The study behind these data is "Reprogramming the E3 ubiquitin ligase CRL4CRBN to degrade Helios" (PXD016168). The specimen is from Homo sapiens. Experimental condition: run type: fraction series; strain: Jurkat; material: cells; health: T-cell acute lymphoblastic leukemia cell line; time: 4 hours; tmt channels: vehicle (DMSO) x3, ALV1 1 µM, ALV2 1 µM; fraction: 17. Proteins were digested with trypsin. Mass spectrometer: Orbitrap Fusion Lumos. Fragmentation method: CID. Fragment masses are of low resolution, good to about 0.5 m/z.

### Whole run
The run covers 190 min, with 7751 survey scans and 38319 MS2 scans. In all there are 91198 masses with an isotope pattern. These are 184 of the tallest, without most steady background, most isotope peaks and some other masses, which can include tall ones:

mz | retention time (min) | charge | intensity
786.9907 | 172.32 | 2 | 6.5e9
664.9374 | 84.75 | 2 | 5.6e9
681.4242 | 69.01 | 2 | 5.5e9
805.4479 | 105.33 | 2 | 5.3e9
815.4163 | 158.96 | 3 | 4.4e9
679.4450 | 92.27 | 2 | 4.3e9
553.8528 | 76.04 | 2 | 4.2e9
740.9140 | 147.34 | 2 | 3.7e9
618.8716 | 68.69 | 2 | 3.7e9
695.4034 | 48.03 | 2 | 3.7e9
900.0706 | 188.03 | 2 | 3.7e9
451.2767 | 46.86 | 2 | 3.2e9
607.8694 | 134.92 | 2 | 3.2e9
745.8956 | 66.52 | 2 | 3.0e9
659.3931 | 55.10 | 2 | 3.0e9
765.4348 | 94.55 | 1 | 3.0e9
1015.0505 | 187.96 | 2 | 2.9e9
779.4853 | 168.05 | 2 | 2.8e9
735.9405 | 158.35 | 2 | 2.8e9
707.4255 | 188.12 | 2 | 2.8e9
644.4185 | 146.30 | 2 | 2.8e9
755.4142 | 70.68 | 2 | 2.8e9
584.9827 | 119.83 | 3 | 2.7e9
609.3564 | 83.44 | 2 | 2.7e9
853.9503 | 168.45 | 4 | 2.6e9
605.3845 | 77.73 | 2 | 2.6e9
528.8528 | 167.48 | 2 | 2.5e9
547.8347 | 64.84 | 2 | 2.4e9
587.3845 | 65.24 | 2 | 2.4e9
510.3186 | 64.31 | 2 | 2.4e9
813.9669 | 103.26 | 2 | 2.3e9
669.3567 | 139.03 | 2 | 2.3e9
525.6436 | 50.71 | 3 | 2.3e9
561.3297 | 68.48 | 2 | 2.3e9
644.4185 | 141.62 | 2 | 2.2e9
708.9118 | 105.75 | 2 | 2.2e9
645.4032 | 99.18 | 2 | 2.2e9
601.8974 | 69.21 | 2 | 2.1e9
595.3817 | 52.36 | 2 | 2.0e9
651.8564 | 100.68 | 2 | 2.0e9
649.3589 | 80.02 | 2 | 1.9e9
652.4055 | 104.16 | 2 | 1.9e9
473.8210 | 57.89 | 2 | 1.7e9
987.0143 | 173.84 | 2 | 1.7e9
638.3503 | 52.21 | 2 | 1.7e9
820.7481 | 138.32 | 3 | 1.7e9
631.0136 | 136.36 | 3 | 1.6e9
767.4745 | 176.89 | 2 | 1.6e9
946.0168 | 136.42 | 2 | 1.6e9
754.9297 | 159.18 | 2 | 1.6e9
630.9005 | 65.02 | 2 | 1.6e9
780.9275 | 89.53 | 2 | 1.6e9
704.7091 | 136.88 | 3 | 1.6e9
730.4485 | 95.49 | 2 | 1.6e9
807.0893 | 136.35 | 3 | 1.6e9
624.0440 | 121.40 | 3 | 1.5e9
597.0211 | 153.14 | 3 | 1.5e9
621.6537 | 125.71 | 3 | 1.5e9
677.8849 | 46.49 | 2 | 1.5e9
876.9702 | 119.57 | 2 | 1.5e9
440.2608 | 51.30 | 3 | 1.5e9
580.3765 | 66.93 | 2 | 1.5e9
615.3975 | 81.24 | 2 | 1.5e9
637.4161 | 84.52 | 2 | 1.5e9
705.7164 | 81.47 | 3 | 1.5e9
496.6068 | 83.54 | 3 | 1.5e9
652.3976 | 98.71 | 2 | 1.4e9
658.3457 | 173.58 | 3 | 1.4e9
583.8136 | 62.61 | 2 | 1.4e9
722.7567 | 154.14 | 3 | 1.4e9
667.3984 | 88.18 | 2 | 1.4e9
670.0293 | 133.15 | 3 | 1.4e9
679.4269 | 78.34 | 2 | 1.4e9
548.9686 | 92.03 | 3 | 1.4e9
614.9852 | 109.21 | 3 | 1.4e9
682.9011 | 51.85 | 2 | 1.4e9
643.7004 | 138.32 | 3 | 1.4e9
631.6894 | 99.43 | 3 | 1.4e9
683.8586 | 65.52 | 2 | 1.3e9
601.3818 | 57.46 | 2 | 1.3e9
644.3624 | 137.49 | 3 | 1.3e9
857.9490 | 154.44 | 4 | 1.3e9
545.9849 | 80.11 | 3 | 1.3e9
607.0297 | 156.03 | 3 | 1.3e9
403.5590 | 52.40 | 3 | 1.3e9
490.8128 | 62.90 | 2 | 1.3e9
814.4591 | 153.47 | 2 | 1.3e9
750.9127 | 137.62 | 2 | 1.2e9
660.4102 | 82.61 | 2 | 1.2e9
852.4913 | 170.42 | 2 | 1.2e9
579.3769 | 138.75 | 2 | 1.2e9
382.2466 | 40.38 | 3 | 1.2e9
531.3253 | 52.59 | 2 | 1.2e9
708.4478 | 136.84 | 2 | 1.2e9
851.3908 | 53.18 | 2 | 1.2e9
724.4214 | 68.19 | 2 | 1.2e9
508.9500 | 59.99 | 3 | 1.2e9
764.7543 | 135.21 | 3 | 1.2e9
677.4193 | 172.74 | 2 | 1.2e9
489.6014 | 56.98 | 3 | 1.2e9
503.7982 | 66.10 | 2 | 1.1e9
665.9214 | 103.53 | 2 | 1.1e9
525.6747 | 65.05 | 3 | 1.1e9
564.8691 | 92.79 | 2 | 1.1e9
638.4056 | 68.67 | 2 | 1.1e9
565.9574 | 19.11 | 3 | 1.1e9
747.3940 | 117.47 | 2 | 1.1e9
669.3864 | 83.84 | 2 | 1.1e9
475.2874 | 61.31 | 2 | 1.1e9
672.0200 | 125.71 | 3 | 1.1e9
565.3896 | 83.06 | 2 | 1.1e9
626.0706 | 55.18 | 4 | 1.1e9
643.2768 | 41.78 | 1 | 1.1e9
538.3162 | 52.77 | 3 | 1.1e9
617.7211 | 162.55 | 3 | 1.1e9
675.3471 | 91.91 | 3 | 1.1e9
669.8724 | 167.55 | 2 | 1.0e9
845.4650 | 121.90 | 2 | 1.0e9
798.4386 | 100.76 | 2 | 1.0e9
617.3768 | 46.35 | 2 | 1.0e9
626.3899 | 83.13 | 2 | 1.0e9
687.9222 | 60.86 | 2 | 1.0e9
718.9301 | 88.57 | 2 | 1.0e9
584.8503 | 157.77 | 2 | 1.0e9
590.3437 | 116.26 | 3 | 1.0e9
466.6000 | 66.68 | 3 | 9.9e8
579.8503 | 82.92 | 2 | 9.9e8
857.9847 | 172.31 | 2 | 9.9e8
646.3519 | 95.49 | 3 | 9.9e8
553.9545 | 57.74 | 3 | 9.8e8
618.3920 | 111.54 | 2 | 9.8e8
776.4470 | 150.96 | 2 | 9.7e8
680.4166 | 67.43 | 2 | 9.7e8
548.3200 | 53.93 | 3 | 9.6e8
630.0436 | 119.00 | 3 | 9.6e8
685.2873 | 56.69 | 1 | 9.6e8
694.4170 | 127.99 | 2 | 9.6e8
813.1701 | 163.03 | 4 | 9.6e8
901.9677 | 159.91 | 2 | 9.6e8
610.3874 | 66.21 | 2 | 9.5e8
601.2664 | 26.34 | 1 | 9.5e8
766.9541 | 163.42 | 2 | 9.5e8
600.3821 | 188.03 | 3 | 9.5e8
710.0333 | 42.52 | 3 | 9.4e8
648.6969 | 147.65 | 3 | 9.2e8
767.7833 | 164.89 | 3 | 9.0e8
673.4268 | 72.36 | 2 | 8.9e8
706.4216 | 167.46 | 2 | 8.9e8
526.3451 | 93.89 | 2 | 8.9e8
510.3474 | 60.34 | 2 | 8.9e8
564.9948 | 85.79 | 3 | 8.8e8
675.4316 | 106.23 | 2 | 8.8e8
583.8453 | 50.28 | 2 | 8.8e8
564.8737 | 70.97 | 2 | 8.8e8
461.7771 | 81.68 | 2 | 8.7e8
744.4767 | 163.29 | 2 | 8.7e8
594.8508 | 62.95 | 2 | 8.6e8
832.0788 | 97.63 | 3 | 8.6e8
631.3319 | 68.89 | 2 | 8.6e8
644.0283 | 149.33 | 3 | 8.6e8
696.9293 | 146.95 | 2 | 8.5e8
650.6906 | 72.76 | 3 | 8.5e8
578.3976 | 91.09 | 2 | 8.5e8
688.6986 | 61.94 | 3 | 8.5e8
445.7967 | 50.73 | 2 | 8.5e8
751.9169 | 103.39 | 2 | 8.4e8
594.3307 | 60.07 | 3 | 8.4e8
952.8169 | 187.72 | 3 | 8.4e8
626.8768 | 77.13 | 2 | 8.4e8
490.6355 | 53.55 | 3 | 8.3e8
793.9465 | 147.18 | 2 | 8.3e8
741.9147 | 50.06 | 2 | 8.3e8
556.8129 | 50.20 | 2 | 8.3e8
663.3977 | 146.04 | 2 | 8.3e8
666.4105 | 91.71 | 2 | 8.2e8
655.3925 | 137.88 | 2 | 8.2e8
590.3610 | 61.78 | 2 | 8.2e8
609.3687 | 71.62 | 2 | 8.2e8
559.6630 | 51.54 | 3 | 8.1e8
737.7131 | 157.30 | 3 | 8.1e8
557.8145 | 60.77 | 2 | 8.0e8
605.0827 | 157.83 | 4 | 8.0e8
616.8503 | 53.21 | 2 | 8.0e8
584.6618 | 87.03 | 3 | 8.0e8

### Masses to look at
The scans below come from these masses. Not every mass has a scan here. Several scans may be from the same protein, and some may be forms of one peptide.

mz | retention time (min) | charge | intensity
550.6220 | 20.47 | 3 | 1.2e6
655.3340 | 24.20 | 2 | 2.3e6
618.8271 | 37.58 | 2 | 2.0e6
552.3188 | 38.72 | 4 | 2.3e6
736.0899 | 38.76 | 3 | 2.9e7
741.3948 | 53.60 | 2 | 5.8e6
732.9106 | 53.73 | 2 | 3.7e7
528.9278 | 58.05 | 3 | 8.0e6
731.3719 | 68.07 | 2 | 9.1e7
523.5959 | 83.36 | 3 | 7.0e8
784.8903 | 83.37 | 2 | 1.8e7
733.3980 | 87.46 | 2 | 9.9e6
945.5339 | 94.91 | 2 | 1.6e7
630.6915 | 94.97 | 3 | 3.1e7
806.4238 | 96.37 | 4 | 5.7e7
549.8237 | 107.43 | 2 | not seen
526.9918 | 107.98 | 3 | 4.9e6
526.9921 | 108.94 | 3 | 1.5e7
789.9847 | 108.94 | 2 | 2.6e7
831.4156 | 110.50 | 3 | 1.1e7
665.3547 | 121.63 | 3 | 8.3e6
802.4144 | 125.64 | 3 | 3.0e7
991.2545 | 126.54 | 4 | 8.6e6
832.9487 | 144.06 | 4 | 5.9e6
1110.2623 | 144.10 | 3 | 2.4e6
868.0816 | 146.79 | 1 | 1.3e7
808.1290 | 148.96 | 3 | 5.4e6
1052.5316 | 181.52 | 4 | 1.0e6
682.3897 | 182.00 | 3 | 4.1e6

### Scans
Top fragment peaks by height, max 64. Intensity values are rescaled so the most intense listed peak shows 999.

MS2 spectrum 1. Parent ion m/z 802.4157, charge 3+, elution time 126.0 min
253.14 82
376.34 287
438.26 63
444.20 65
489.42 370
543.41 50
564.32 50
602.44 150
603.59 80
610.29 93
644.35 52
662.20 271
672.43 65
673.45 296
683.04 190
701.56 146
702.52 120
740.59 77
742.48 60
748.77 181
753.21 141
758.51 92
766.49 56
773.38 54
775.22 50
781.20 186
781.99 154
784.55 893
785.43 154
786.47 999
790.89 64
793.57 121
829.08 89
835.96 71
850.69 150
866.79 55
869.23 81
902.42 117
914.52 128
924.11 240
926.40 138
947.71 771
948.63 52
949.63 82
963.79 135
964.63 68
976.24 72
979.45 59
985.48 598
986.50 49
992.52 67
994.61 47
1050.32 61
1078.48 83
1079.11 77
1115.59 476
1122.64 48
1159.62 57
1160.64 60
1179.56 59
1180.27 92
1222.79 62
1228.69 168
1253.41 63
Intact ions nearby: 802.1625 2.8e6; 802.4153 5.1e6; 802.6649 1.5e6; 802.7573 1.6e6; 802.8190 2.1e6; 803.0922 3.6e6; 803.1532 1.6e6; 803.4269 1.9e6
Labelled peaks: -
Candidates, best first: not identified

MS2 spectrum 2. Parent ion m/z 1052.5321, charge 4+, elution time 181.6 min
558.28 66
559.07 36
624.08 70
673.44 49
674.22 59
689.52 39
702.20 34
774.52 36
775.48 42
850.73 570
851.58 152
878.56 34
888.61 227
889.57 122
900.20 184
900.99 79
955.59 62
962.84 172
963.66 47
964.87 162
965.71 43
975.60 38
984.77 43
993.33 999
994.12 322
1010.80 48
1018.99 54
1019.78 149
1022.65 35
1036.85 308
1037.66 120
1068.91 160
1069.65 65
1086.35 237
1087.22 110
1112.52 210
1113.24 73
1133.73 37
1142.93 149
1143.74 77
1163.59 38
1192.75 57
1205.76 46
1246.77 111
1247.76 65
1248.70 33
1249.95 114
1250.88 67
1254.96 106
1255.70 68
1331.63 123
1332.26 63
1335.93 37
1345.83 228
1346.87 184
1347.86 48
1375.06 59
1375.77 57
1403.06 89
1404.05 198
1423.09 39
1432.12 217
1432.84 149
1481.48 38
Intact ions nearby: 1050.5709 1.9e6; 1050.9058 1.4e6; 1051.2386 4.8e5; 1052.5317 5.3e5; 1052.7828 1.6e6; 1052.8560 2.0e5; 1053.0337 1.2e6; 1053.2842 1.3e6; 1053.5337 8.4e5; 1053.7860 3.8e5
Labelled peaks: 689.52 y4+; 850.73 y13++; 900.20 y14++; 964.87 y15++; 993.33 y16++; 1036.85 y17++; 1086.35 y18++; 1142.93 y19++; 1249.95 y21++; 1331.63 y22++; 1432.12 y25++; 1481.48 y26++; 775.48 b5+; 888.61 b6+; 975.60 b7+; 1133.73 b9+; 1246.77 b10+; 1345.83 b11+; 962.84 b17++; 1068.91 b19++; 1112.52 b20++; 1254.96 b23++; 1403.06 y24++ or b12+; 889.57 b6+ 13C; 1247.76 b10+ 13C; 1346.87 b11+ 13C
Candidates, best first:
1. [+229.1629]-VEDTTISTGLVGGSYDVLVSGEVPEC[+57.0215]EVAHTSPSEK[+229.1629] | 99%
From: Biorientation of chromosomes in cell division protein 1-like 1 (BOD1L1, Q8NFC6)

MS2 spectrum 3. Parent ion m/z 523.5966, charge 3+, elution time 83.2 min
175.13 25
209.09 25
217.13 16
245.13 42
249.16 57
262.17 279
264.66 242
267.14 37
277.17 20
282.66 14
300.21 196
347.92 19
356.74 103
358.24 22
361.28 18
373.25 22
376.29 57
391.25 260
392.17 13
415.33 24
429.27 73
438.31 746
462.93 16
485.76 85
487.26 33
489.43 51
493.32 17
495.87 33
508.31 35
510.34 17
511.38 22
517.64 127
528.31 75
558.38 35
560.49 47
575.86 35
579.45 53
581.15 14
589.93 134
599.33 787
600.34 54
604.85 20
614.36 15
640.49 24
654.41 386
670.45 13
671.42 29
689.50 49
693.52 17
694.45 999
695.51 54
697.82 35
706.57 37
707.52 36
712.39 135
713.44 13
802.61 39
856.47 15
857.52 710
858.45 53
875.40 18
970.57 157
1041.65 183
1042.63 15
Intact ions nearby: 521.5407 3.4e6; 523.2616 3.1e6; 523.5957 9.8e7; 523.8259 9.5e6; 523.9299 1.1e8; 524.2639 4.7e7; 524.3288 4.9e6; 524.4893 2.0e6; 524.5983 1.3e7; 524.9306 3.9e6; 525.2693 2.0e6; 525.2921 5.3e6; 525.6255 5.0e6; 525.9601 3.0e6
Labelled peaks: 175.13 y1+; 262.17 y2+; 391.25 y3+; 528.31 y4+; 264.66 y4++; 599.33 y5+; 300.21 y5++; 712.39 y6+; 356.74 y6++; 438.31 y7++; 495.87 y8++; 361.28 b1+; 508.31 b2+; 579.45 b3+; 694.45 b4+; 857.52 b5+; 970.57 b6+; 485.76 b6++; 1041.65 b7+; 589.93 b8++; 654.41 b9++; 697.82 b10++; 373.25 y3-H2O+; 511.38 y4-NH3+; 517.64 p-H2O+++; 392.17 y3+ 13C; 600.34 y5+ 13C; 695.51 b4+ 13C; 713.44 y6+ 13C; 1042.63 b7+ 13C
Candidates, best first:
1. [+229.1629]-MFADYLAHESR | 99%
From: Coatomer subunit epsilon (COPE, O14579)

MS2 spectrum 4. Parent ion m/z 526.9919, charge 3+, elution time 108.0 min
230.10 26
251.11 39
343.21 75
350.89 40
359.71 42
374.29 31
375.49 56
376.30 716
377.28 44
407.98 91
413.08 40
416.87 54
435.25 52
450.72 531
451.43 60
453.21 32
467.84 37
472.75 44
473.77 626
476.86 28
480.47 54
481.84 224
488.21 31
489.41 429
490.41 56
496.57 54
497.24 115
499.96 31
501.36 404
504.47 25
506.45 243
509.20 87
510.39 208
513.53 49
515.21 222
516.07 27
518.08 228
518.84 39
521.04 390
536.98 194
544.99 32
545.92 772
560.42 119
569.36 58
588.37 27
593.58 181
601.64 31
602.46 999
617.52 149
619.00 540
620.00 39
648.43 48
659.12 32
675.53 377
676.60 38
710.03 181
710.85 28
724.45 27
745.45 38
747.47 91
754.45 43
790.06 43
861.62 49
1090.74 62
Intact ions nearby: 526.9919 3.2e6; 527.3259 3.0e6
Labelled peaks: 376.30 y1+; 489.41 y2+; 560.42 y3+; 617.52 y4+; 359.71 y5++; 416.87 y6++; 506.45 b2+; 648.43 b4+; 747.47 b5+; 374.29 b5++; 861.62 b6+; 481.84 b7++; 510.39 b8++; 1090.74 b9+; 545.92 b9++; 602.46 b10++; 407.98 y6-H2O++; 501.36 b8-H2O++; 536.98 b9-H2O++; 593.58 b10-H2O++; 521.04 p-H2O+++; 377.28 y1+ 13C; 490.41 y2+ 13C
Candidates, best first:
1. [+229.1629]-YLAAVNTGAIK[+229.1629] | 99%
From: Biorientation of chromosomes in cell division protein 1-like 1 (BOD1L1, Q8NFC6)

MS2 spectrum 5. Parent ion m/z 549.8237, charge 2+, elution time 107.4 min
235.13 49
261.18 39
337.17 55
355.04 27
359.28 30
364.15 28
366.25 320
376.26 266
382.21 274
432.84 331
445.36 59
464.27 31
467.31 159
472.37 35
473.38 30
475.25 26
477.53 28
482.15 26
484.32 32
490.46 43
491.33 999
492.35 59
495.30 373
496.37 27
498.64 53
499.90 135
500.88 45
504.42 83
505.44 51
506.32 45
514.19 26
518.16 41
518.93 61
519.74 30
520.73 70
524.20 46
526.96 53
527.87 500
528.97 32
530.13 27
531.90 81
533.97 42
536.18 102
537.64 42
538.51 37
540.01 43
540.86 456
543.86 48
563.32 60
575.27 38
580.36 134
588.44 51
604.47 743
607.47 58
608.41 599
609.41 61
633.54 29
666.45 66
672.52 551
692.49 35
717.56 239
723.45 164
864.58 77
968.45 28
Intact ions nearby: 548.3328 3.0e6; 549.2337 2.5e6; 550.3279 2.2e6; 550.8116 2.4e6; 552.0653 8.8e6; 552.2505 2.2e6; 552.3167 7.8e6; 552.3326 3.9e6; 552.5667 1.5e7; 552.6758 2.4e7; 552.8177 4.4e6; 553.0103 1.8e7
Labelled peaks: 376.26 y1+; 491.33 y2+; 604.47 y3+; 717.56 y4+; 864.58 y5+; 432.84 y5++; 235.13 b2+; 382.21 b3+; 495.30 b4+; 608.41 b5+; 723.45 b6+; 364.15 b3-H2O+; 467.31 a4+; 580.36 a5+; 540.86 p-H2O++; 492.35 y2+ 13C; 496.37 b4+ 13C; 609.41 b5+ 13C
Candidates, best first:
1. YAFLLDK[+229.1629] | 98%
From: Proto-oncogene vav (VAV1, P15498)

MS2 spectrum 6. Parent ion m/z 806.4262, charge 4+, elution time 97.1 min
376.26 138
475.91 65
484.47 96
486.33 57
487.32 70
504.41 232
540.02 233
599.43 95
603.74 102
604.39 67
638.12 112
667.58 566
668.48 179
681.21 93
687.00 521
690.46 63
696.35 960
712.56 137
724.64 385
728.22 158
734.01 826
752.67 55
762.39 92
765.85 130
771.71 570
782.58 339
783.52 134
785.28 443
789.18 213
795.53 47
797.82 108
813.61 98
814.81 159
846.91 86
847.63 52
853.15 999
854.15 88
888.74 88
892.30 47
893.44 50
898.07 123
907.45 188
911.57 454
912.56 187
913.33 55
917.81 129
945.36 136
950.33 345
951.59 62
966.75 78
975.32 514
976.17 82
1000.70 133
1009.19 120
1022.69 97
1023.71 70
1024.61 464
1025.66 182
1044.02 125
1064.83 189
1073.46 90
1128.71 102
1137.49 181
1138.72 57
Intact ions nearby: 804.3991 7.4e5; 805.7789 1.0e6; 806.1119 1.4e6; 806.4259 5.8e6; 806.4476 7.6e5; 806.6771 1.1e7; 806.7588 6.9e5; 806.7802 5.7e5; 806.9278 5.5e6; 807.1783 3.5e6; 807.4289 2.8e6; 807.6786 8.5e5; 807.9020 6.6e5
Labelled peaks: 376.26 y1+; 504.41 y2+; 667.58 y3+; 782.58 y4+; 911.57 y5+; 1024.61 y6+; 638.12 y8++; 888.74 y12++; 945.36 y13++; 1009.19 y14++; 1073.46 y15++; 486.33 b2+; 599.43 b3+; 712.56 b4+; 813.61 b5+; 475.91 b6++; 540.02 b7++; 724.64 b10++; 789.18 b11++; 917.81 b13++; 975.32 b14++; 1044.02 b15++; 696.35 b15+++; 734.01 b16+++; 771.71 b17+++; 487.32 y2-NH3+; 893.44 y5-H2O+; 795.53 b5-H2O+; 907.45 b20+++ or y20-H2O+++; 1137.49 y16++ or y7+; 668.48 y3+ 13C; 783.52 y4+ 13C; 912.56 y5+ 13C; 1025.66 y6+ 13C
Candidates, best first:
1. [+229.1629]-QQILTHQQQLEEQDHLLEDYQK[+229.1629] | 99%
From: A-kinase anchor protein 9 (AKAP9, Q99996)

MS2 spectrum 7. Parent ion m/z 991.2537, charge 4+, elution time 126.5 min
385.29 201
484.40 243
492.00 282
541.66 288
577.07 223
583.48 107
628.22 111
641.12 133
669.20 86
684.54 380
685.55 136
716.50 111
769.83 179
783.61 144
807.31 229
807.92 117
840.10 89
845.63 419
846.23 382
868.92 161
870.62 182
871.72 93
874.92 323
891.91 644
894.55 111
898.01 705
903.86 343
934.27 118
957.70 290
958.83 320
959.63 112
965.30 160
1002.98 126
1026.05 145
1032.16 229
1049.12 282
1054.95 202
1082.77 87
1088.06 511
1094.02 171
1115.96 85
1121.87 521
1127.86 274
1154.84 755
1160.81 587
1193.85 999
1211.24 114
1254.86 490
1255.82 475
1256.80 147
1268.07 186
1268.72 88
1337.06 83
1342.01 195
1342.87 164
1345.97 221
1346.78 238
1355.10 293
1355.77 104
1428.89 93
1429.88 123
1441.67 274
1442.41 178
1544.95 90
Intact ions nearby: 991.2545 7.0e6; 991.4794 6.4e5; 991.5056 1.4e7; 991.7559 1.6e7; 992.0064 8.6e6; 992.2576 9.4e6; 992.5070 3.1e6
Labelled peaks: 385.29 y3+; 484.40 y4+; 583.48 y5+; 684.54 y6+; 783.61 y7+; 870.62 y8+; 957.70 y9+; 1254.86 y12+; 628.22 y12++; 1428.89 y14+; 1441.67 y28++; 716.50 b5+; 492.00 b7++; 541.66 b8++; 577.07 b9++; 641.12 b10++; 934.27 b16++; 903.86 b24+++; 1211.24 y23-H2O++; 1345.97 b24-H2O++; 845.63 b6+ or b22+++; 1342.01 y26++ or y13+; 685.55 y6+ 13C; 871.72 y8+ 13C
Candidates, best first:
1. [+229.1629]-NTAAEEHVAQGDATLEHSTNLDSSPSLSSVTVVPLR | 99%
From: Biorientation of chromosomes in cell division protein 1-like 1 (BOD1L1, Q8NFC6)

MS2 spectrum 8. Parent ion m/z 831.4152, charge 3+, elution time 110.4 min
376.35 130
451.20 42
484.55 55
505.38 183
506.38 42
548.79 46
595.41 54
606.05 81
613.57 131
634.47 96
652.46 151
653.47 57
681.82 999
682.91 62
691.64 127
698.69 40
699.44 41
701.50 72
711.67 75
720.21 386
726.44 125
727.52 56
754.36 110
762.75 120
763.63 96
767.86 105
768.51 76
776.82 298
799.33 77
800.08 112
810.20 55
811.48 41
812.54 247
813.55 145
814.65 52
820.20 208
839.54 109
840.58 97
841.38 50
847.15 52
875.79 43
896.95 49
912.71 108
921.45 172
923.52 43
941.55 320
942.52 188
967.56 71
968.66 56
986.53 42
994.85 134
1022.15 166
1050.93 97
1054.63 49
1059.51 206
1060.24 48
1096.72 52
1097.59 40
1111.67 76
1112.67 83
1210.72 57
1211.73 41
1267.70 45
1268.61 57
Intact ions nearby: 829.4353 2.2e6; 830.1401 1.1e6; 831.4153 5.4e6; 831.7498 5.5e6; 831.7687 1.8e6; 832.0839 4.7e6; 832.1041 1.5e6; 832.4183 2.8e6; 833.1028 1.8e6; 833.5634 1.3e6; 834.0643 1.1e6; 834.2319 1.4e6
Labelled peaks: 376.35 y1+; 505.38 y2+; 652.46 y3+; 812.54 y4+; 941.55 y5+; 1054.63 y6+; 1111.67 y7+; 613.57 y8++; 595.41 b3+; 726.44 b4+; 839.54 b5+; 967.56 b6+; 1096.72 b7+; 1210.72 b8+; 606.05 b8++; 1267.70 b9+; 691.64 b10++; 720.21 b11++; 776.82 b12++; 994.85 b15++; 923.52 y5-H2O+; 634.47 b9++ or y3-H2O+; 506.38 y2+ 13C; 653.47 y3+ 13C; 727.52 b4+ 13C; 813.55 y4+ 13C; 942.52 y5+ 13C; 1097.59 b7+ 13C; 1211.73 b8+ 13C
Candidates, best first:
1. [+229.1629]-HDIMIQENGNGLEC[+57.0215]FEK[+229.1629] | 99%
From: Amidophosphoribosyltransferase (PPAT, Q06203)

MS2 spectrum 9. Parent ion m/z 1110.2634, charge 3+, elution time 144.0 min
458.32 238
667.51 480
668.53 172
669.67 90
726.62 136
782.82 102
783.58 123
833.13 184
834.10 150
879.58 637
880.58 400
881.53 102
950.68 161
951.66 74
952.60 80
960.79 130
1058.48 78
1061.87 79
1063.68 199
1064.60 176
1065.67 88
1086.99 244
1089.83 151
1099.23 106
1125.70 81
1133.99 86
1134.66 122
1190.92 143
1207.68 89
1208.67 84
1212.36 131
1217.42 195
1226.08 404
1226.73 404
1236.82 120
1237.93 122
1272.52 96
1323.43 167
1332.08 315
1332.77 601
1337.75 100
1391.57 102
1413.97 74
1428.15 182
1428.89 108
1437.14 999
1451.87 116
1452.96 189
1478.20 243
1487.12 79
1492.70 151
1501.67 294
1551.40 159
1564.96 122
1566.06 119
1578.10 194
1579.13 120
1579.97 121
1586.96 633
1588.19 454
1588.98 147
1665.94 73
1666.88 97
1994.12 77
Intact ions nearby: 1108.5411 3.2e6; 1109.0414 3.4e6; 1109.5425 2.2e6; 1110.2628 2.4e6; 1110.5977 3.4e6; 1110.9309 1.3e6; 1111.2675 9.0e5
Labelled peaks: 667.51 y3+; 879.58 y5+; 1236.82 y6+; 1337.75 y7+; 1451.87 y8+; 726.62 y8++; 1564.96 y9+; 1061.87 y14++; 1133.99 y16++; 458.32 b2+; 950.68 b6+; 1063.68 b7+; 1207.68 b9+; 1665.94 b13+; 1226.08 b18++; 1332.08 b20++; 668.53 y3+ 13C; 880.58 y5+ 13C; 951.66 b6+ 13C; 1208.67 b9+ 13C; 1566.06 y9+ 13C
Candidates, best first:
1. [+229.1629]-VEPMTYLGSSQNEVLNTK[+229.1629]PDYQK[+229.1629] | 99%
From: Kinetochore-associated protein DSN1 homolog (DSN1, Q9H410)

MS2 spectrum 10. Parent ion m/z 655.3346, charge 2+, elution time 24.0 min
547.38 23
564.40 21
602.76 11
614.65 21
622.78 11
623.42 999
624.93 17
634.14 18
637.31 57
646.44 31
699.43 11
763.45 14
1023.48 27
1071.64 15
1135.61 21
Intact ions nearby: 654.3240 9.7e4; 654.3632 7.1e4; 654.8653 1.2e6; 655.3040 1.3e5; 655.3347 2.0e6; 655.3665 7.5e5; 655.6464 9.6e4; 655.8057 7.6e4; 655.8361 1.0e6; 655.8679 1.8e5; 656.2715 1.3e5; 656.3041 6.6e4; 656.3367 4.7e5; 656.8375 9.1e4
Labelled peaks: 547.38 y5+; 763.45 b5+; 1135.61 b9+; 646.44 p-H2O++
Candidates, best first:
1. [+229.1629]-SGM[+15.9949]LESGIDR | 90%
From: Biorientation of chromosomes in cell division protein 1-like 1 (BOD1L1, Q8NFC6)

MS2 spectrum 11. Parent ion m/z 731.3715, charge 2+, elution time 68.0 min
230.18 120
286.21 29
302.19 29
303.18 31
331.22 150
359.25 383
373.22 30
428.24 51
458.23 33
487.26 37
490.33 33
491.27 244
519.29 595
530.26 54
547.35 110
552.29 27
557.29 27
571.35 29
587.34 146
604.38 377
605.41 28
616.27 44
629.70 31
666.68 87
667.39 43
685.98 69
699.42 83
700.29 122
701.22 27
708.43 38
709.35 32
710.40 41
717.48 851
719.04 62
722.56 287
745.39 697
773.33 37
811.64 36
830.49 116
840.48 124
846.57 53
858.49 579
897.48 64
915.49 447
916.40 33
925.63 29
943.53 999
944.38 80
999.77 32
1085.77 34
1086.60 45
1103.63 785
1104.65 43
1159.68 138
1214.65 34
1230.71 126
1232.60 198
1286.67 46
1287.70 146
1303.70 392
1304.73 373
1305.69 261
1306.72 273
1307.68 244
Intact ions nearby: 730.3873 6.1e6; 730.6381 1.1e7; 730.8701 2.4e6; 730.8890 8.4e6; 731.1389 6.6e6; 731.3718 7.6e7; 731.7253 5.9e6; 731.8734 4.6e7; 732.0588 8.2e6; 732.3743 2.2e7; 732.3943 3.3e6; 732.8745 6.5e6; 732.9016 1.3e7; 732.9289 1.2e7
Labelled peaks: 303.18 y3+; 547.35 y5+; 604.38 y6+; 717.48 y7+; 846.57 y8+; 943.53 y9+; 1103.63 y10+; 552.29 y10++; 359.25 b1+; 519.29 b2+; 616.27 b3+; 745.39 b4+; 858.49 b5+; 915.49 b6+; 1159.68 b8+; 1230.71 b9+; 1287.70 b10+; 286.21 y3-NH3+; 530.26 y5-NH3+; 587.34 y6-NH3+; 699.42 y7-H2O+; 925.63 y9-H2O+; 1086.60 y10-NH3+; 840.48 b5-H2O+; 897.48 b6-H2O+; 331.22 a1+; 491.27 a2+; 830.49 a5+; 722.56 p-H2O++; 605.41 y6+ 13C; 916.40 b6+ 13C; 944.38 y9+ 13C; 1104.65 y10+ 13C
Candidates, best first:
1. [+229.1629]-EC[+57.0215]PEIGPFAGR | 99%
From: Biorientation of chromosomes in cell division protein 1-like 1 (BOD1L1, Q8NFC6)

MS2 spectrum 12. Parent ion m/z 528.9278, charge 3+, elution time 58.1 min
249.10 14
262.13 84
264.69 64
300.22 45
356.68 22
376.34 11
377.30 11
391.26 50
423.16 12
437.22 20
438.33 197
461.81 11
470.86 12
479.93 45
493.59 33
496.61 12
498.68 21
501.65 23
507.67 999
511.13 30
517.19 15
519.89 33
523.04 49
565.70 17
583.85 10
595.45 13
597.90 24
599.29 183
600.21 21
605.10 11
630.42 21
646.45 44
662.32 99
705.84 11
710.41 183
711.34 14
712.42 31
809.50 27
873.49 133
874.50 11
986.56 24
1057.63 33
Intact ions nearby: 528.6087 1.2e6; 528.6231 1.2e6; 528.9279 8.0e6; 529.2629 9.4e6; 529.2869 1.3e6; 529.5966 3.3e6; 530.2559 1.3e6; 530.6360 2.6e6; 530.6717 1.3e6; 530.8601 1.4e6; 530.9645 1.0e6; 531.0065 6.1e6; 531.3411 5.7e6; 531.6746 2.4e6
Compared with scan 3, this peptide measures about 15.99 Da heavier. The peaks in common include that scan's y2+, y3+, y4++, y5+, y5++, y6+, y6++ and y7++. Moved by the same mass: scan 3's b1+ to 377.30, b4+ to 710.41, b5+ to 873.49, b6+ to 986.56, b7+ to 1057.63.
Labelled peaks: 262.13 y2+; 391.26 y3+; 264.69 y4++; 599.29 y5+; 300.22 y5++; 712.42 y6+; 356.68 y6++; 438.33 y7++; 377.30 b1+; 710.41 b4+; 873.49 b5+; 986.56 b6+; 1057.63 b7+; 597.90 b8++; 662.32 b9++; 600.21 y5+ 13C; 711.34 b4+ 13C; 874.50 b5+ 13C
Candidates, best first:
1. [+229.1629]-M[+15.9949]FADYLAHESR | 99%
From: Coatomer subunit epsilon (COPE, O14579)

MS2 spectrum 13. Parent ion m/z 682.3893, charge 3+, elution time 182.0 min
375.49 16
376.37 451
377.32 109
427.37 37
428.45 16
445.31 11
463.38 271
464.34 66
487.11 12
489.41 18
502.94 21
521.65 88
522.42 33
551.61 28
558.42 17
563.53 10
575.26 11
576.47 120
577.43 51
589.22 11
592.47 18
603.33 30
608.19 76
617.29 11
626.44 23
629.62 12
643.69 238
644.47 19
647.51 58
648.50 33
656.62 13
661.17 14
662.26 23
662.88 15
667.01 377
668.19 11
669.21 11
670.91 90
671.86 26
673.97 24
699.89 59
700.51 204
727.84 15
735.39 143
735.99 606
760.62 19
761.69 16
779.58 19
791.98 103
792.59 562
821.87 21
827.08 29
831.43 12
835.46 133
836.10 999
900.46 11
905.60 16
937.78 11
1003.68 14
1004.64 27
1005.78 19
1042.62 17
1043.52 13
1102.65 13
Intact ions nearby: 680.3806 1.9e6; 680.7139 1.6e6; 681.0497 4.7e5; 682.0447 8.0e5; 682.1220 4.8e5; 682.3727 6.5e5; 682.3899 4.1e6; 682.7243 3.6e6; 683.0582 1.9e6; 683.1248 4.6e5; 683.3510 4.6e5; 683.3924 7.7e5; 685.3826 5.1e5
Labelled peaks: 376.37 y1+; 463.38 y2+; 576.47 y3+; 647.51 y4+; 551.61 b7++; 608.19 b8++; 643.69 b9++; 699.89 b10++; 735.39 b11++; 791.98 b12++; 835.46 b13++ or y13-H2O++; 377.32 y1+ 13C; 464.34 y2+ 13C; 577.43 y3+ 13C
Candidates, best first:
1. [+229.1629]-QEQEDLELAIALSK[+229.1629] | 99%
From: Epidermal growth factor receptor substrate 15 (EPS15, P42566) (or a close relative)

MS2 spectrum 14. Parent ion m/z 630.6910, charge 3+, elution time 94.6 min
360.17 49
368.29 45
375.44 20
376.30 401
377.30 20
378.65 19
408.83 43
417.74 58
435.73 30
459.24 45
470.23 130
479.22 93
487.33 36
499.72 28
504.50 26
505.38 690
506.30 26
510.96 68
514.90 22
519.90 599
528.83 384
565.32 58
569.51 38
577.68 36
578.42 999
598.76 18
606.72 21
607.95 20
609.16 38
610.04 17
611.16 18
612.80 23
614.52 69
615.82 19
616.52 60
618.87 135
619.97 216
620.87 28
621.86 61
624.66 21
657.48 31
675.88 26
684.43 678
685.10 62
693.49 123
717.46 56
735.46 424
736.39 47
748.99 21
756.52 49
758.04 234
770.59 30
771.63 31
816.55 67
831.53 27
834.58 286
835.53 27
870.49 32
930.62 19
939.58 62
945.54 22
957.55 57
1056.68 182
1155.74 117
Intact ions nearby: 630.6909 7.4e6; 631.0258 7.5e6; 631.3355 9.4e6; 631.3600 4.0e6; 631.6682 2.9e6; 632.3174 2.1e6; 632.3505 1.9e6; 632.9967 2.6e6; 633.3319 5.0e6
Labelled peaks: 376.30 y1+; 505.38 y2+; 735.46 y4+; 368.29 y4++; 834.58 y5+; 510.96 y7++; 657.48 b4+; 756.52 b5+; 870.49 b6+; 957.55 b7+; 479.22 b7++; 1056.68 b8+; 528.83 b8++; 1155.74 b9+; 578.42 b9++; 693.49 b11++; 758.04 b12++; 487.33 y2-H2O+; 717.46 y4-H2O+; 816.55 y5-H2O+; 939.58 b7-H2O+; 470.23 b7-H2O++; 519.90 b8-H2O++; 619.97 b10-H2O++; 684.43 b11-H2O++; 377.30 y1+ 13C; 506.30 y2+ 13C; 736.39 y4+ 13C; 835.53 y5+ 13C
Candidates, best first:
1. [+229.1629]-IEANVNSVVTEEK[+229.1629] | 99%
From: Biorientation of chromosomes in cell division protein 1-like 1 (BOD1L1, Q8NFC6)

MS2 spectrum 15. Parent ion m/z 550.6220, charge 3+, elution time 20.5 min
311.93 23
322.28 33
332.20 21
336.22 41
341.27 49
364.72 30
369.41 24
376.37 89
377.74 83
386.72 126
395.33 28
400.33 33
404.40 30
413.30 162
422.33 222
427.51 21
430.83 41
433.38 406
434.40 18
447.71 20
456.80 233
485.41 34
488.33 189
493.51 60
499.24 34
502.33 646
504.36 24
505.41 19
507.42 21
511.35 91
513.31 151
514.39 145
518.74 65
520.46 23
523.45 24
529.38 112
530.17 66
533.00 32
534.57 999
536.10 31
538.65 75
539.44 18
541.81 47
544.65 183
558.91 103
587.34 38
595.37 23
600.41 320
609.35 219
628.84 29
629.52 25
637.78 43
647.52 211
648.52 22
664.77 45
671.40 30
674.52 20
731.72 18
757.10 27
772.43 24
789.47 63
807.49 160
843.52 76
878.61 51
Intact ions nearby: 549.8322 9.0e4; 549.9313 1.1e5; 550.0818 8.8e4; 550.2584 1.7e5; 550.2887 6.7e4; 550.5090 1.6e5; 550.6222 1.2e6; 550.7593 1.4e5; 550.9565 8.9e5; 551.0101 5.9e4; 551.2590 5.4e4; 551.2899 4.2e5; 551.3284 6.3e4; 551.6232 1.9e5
Labelled peaks: 376.37 y1+; 433.38 y2+; 534.57 y3+; 647.52 y4+; 807.49 y5+; 404.40 y5++; 878.61 y6+; 511.35 b3+; 671.40 b4+; 772.43 b5+; 386.72 b5++; 843.52 b6+; 422.33 b6++; 502.33 b7++; 558.91 b8++; 609.35 b9++; 377.74 b5-H2O++; 413.30 b6-H2O++; 600.41 b9-H2O++; 434.40 y2+ 13C; 648.52 y4+ 13C
Candidates, best first:
1. [+229.1629]-SGHC[+57.0215]TAC[+57.0215]LTGK[+229.1629] | 99%
From: Amidophosphoribosyltransferase (PPAT, Q06203)

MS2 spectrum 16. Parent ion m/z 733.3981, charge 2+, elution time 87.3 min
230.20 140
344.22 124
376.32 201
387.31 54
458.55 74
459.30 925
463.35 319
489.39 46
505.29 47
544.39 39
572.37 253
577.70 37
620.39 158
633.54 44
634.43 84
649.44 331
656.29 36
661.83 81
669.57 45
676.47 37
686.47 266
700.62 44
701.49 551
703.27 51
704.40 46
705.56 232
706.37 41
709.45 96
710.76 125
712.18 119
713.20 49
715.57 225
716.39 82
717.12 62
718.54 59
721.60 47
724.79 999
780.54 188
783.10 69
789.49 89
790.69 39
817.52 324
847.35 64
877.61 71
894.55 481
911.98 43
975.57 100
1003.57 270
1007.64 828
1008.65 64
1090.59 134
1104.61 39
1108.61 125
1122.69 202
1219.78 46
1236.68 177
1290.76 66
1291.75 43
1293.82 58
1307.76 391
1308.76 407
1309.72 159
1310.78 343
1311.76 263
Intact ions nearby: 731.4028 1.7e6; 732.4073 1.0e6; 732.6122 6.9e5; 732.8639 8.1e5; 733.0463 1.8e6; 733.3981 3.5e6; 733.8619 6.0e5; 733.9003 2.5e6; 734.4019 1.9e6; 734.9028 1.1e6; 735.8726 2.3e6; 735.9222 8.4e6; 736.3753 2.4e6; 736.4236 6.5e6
Labelled peaks: 376.32 y1+; 463.35 y2+; 649.44 y3+; 780.54 y4+; 894.55 y5+; 1007.64 y6+; 1122.69 y7+; 344.22 b1+; 459.30 b2+; 572.37 b3+; 686.47 b4+; 817.52 b5+; 1003.57 b6+; 1090.59 b7+; 877.61 y5-NH3+; 1104.61 y7-H2O+; 544.39 a3+; 789.49 a5+; 975.57 a6+; 724.79 p-H2O++; 1008.65 y6+ 13C
Candidates, best first:
1. [+229.1629]-NDINMWSK[+229.1629] | 99%
From: A-kinase anchor protein 9 (AKAP9, Q99996)

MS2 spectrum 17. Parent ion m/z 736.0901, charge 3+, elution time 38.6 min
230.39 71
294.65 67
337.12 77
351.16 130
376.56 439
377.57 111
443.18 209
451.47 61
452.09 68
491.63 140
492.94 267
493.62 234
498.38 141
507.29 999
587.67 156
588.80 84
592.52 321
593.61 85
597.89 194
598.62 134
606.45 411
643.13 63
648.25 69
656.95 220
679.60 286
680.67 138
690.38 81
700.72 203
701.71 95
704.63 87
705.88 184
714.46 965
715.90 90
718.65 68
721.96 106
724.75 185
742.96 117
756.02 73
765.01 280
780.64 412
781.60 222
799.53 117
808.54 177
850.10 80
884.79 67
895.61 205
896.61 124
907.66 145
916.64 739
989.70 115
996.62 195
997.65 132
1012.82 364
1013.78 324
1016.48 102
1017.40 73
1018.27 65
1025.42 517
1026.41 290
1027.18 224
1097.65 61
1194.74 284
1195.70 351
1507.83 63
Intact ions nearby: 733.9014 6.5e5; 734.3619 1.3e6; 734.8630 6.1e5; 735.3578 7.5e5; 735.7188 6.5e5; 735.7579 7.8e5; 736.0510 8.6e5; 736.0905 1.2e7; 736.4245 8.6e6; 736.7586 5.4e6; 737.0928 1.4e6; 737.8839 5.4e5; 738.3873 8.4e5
Labelled peaks: 376.56 y1+; 592.52 y3+; 679.60 y4+; 780.64 y5+; 895.61 y6+; 996.62 y7+; 1097.65 y8+; 1194.74 y9+; 597.89 y9++; 587.67 b1+; 294.65 b1++; 700.72 b2+; 351.16 b2++; 884.79 b4+; 443.18 b4++; 1012.82 b5+; 507.29 b5++; 377.57 y1+ 13C; 593.61 y3+ 13C; 680.67 y4+ 13C; 701.71 b2+ 13C; 781.60 y5+ 13C; 896.61 y6+ 13C; 997.65 y7+ 13C
Candidates, best first:
1. [+229.1629]-K[+229.1629]LPSQPTTDTSTDK[+229.1629] | 99%
From: Biorientation of chromosomes in cell division protein 1-like 1 (BOD1L1, Q8NFC6)

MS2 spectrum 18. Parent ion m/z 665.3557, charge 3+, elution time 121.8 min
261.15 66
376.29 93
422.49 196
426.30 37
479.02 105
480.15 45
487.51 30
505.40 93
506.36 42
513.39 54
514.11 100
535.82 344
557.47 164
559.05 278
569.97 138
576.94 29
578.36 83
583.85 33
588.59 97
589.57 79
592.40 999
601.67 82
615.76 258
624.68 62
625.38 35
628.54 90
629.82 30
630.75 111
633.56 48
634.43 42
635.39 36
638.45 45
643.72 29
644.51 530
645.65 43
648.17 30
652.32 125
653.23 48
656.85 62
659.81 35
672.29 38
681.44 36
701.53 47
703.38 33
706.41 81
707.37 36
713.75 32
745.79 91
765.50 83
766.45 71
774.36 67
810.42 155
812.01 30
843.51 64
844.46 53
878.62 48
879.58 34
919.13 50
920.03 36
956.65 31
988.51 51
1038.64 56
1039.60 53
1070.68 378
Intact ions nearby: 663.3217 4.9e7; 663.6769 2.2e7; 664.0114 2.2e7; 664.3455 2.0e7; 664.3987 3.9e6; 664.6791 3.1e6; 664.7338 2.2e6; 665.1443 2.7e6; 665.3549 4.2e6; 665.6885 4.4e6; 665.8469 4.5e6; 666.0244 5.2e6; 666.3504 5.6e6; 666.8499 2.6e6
Labelled peaks: 376.29 y1+; 505.40 y2+; 652.32 y3+; 765.50 y4+; 878.62 y5+; 1038.64 y6+; 644.51 y8++; 706.41 b4+; 843.51 b5+; 422.49 b5++; 956.65 b6+; 479.02 b6++; 559.05 b7++; 615.76 b8++; 745.79 b10++; 653.23 y3+ 13C; 707.37 b4+ 13C; 879.58 y5+ 13C
Candidates, best first:
1. [+229.1629]-EFAEHIC[+57.0215]LLM[+15.9949]EK[+229.1629] | 99%
From: N-acylneuraminate cytidylyltransferase (CMAS, Q8NFW8)

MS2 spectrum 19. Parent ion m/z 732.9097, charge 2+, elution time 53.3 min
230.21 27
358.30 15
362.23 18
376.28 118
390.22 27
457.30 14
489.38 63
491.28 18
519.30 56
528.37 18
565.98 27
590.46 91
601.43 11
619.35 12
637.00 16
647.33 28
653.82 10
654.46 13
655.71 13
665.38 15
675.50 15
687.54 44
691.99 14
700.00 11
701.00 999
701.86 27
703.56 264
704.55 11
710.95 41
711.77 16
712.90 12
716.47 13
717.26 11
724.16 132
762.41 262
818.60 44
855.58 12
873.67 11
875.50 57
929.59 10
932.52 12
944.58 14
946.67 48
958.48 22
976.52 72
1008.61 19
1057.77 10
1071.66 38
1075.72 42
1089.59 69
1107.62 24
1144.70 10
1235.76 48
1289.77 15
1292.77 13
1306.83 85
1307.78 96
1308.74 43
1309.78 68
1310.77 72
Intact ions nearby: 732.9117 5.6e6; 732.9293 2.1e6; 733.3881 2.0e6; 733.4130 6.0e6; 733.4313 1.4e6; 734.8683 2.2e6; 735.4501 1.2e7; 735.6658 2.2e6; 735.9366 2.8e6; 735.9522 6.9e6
Labelled peaks: 376.28 y1+; 489.38 y2+; 590.46 y3+; 703.56 y4+; 818.60 y5+; 946.67 y6+; 1075.72 y7+; 390.22 b1+; 519.30 b2+; 647.33 b3+; 762.41 b4+; 875.50 b5+; 976.52 b6+; 1089.59 b7+; 958.48 b6-H2O+; 1071.66 b7-H2O+; 724.16 p-H2O++; 704.55 y4+ 13C
Candidates, best first:
1. [+229.1629]-C[+57.0215]EQDLTIK[+229.1629] | 99%
From: Biorientation of chromosomes in cell division protein 1-like 1 (BOD1L1, Q8NFC6)

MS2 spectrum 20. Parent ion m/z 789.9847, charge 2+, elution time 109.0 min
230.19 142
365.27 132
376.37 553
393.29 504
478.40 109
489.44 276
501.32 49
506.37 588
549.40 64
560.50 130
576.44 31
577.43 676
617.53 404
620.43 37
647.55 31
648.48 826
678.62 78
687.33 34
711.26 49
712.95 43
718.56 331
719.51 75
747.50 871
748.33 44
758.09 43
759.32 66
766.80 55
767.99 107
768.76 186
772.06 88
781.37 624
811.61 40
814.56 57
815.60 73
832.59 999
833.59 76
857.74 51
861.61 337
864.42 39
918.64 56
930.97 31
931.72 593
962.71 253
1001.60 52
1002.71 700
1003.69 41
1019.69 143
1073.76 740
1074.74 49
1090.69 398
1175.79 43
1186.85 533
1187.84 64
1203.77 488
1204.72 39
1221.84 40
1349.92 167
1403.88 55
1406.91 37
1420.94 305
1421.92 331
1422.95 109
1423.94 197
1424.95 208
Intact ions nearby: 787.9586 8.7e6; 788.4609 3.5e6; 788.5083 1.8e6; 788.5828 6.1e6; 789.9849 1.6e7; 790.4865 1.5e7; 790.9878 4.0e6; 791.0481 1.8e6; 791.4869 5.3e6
The same neutral mass as scan 4, at another charge. Recurring here: scan 4's b4+, b5+, b6+, b9+, y1+, y2+, y3+ and y4+.
Labelled peaks: 376.37 y1+; 489.44 y2+; 560.50 y3+; 617.53 y4+; 718.56 y5+; 832.59 y6+; 931.72 y7+; 1002.71 y8+; 1073.76 y9+; 1186.85 y10+; 393.29 b1+; 506.37 b2+; 577.43 b3+; 648.48 b4+; 747.50 b5+; 861.61 b6+; 962.71 b7+; 1019.69 b8+; 1090.69 b9+; 1203.77 b10+; 814.56 y6-H2O+; 815.60 y6-NH3+; 1001.60 b8-H2O+; 365.27 a1+; 478.40 a2+; 549.40 a3+; 620.43 a4+; 1175.79 a10+; 781.37 p-H2O++; 748.33 b5+ 13C; 1003.69 y8+ 13C; 1074.74 y9+ 13C; 1187.84 y10+ 13C; 1204.72 b10+ 13C
Candidates, best first:
1. [+229.1629]-YLAAVNTGAIK[+229.1629] | 99%
From: Biorientation of chromosomes in cell division protein 1-like 1 (BOD1L1, Q8NFC6)

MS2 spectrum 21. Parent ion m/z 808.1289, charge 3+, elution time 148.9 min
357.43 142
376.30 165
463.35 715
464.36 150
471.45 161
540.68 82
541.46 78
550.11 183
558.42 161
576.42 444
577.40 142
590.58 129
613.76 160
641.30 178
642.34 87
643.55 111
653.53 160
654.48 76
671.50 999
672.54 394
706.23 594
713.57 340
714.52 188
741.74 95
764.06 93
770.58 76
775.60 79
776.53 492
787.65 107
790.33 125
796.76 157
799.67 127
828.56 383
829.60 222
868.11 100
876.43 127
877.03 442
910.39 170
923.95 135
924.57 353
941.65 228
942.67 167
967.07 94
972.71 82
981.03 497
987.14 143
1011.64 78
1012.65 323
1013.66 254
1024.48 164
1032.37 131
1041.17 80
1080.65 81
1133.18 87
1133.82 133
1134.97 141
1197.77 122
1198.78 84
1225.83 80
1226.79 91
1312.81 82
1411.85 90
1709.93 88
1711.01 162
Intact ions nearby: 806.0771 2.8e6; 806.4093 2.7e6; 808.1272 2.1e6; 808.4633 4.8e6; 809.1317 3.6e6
Labelled peaks: 376.30 y1+; 463.35 y2+; 576.42 y3+; 713.57 y4+; 357.43 y4++; 828.56 y5+; 941.65 y6+; 1012.65 y7+; 1225.83 y9+; 613.76 y9++; 1411.85 y11+; 876.43 y14++; 558.42 b3+; 671.50 b4+; 1011.64 b7+; 550.11 b8++; 1197.77 b9+; 741.74 b12++; 1709.93 b14+; 981.03 b16++; 1024.48 b17++; 653.53 b4-H2O+; 1080.65 b8-H2O+; 590.58 b9-H2O++; 643.55 a4+; 706.23 b11++ or y11++; 923.95 b15++ or y15-H2O++; 464.36 y2+ 13C; 577.40 y3+ 13C; 672.54 b4+ 13C; 714.52 y4+ 13C; 829.60 y5+ 13C; 942.67 y6+ 13C; 1013.66 y7+ 13C; 1198.78 b9+ 13C
Candidates, best first:
1. [+229.1629]-IQSIPENSVNVAIDHLSK[+229.1629] | 99%
From: A-kinase anchor protein 9 (AKAP9, Q99996)

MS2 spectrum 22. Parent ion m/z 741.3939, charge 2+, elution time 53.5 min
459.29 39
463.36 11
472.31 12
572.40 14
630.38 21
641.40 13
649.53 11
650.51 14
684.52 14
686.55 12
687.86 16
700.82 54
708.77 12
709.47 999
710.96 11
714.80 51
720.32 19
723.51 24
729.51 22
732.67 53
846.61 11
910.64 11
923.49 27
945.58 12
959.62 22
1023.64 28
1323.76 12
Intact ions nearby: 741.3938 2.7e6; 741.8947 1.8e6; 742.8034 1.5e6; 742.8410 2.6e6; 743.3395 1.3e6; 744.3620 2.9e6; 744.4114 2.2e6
Against scan 16, the neutral mass is about 15.99 Da heavier. Shared peaks include that scan's b2+, b3+ and y2+. Moved by the same mass: that scan's y6+ to 1023.64.
Labelled peaks: 463.36 y2+; 1023.64 y6+; 459.29 b2+; 572.40 b3+; 732.67 p-H2O++
Candidates, best first:
1. [+229.1629]-NDINM[+15.9949]WSK[+229.1629] | 90%
From: A-kinase anchor protein 9 (AKAP9, Q99996)

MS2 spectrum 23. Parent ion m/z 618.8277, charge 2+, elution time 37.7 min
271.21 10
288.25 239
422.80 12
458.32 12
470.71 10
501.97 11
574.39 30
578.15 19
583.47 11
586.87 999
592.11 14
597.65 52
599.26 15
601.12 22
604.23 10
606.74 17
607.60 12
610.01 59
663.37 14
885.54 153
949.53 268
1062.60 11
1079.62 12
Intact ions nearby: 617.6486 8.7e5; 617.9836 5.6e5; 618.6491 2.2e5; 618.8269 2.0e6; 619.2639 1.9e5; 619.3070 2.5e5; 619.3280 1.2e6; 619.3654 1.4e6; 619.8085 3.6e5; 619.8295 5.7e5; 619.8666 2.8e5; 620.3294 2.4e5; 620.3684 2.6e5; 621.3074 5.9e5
Labelled peaks: 288.25 y2+; 574.39 b3+; 949.53 b6+; 1062.60 b7+; 610.01 p-H2O++
Candidates, best first:
1. [+229.1629]-NTELM[+15.9949]DLR | 90%
From: A-kinase anchor protein 9 (AKAP9, Q99996)

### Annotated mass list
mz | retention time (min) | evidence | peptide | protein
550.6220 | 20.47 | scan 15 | [+229.1629]-SGHC[+57.0215]TAC[+57.0215]LTGK[+229.1629] | PPAT
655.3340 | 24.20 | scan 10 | [+229.1629]-SGM[+15.9949]LESGIDR | BOD1L1
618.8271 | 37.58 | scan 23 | [+229.1629]-NTELM[+15.9949]DLR | AKAP9
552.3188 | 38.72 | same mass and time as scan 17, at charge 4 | [+229.1629]-K[+229.1629]LPSQPTTDTSTDK[+229.1629] | BOD1L1
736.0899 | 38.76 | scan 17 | [+229.1629]-K[+229.1629]LPSQPTTDTSTDK[+229.1629] | BOD1L1
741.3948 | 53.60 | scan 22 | [+229.1629]-NDINM[+15.9949]WSK[+229.1629] | AKAP9
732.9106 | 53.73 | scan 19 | [+229.1629]-C[+57.0215]EQDLTIK[+229.1629] | BOD1L1
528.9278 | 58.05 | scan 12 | [+229.1629]-M[+15.9949]FADYLAHESR | COPE
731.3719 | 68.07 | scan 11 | [+229.1629]-EC[+57.0215]PEIGPFAGR | BOD1L1
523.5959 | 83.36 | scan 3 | [+229.1629]-MFADYLAHESR | COPE
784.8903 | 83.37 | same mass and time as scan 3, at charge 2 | [+229.1629]-MFADYLAHESR | COPE
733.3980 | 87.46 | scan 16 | [+229.1629]-NDINMWSK[+229.1629] | AKAP9
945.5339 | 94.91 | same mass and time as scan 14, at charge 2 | [+229.1629]-IEANVNSVVTEEK[+229.1629] | BOD1L1
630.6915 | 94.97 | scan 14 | [+229.1629]-IEANVNSVVTEEK[+229.1629] | BOD1L1
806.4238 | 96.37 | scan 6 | [+229.1629]-QQILTHQQQLEEQDHLLEDYQK[+229.1629] | AKAP9
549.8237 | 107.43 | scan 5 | YAFLLDK[+229.1629] | VAV1
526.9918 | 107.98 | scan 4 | [+229.1629]-YLAAVNTGAIK[+229.1629] | BOD1L1
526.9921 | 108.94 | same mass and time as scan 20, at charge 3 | [+229.1629]-YLAAVNTGAIK[+229.1629] | BOD1L1
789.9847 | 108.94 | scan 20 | [+229.1629]-YLAAVNTGAIK[+229.1629] | BOD1L1
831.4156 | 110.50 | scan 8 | [+229.1629]-HDIMIQENGNGLEC[+57.0215]FEK[+229.1629] | PPAT
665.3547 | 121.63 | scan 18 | [+229.1629]-EFAEHIC[+57.0215]LLM[+15.9949]EK[+229.1629] | CMAS
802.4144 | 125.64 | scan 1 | unlabelled | -
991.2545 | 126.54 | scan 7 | [+229.1629]-NTAAEEHVAQGDATLEHSTNLDSSPSLSSVTVVPLR | BOD1L1
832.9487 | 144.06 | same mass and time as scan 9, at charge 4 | [+229.1629]-VEPMTYLGSSQNEVLNTK[+229.1629]PDYQK[+229.1629] | DSN1
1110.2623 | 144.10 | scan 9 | [+229.1629]-VEPMTYLGSSQNEVLNTK[+229.1629]PDYQK[+229.1629] | DSN1
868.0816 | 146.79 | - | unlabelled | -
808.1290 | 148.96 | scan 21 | [+229.1629]-IQSIPENSVNVAIDHLSK[+229.1629] | AKAP9
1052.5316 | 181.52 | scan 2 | [+229.1629]-VEDTTISTGLVGGSYDVLVSGEVPEC[+57.0215]EVAHTSPSEK[+229.1629] | BOD1L1
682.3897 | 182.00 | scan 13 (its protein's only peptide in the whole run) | [+229.1629]-QEQEDLELAIALSK[+229.1629] | EPS15 (or a close relative) (rests on one peptide)

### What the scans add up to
- Scans 2, 4, 7, 10, 11, 14, 17, 19 and 20: 8 peptides of Biorientation of chromosomes in cell division protein 1-like 1 (BOD1L1, Q8NFC6). These scans cover residues 124-133, 236-249, 1258-1293, 1638-1650, 1994-2029, 2437-2447, 2525-2535 and 2599-2606 of its 3051 residues.
- Scans 6, 16, 21, 22 and 23: 4 peptides of A-kinase anchor protein 9 (AKAP9, Q99996). These scans cover residues 268-289, 1806-1813, 2045-2052 and 2443-2460 of its 3907 residues.
- Scans 8 and 15: 2 peptides of Amidophosphoribosyltransferase (PPAT, Q06203). These scans cover residues 483-510 of its 517 residues.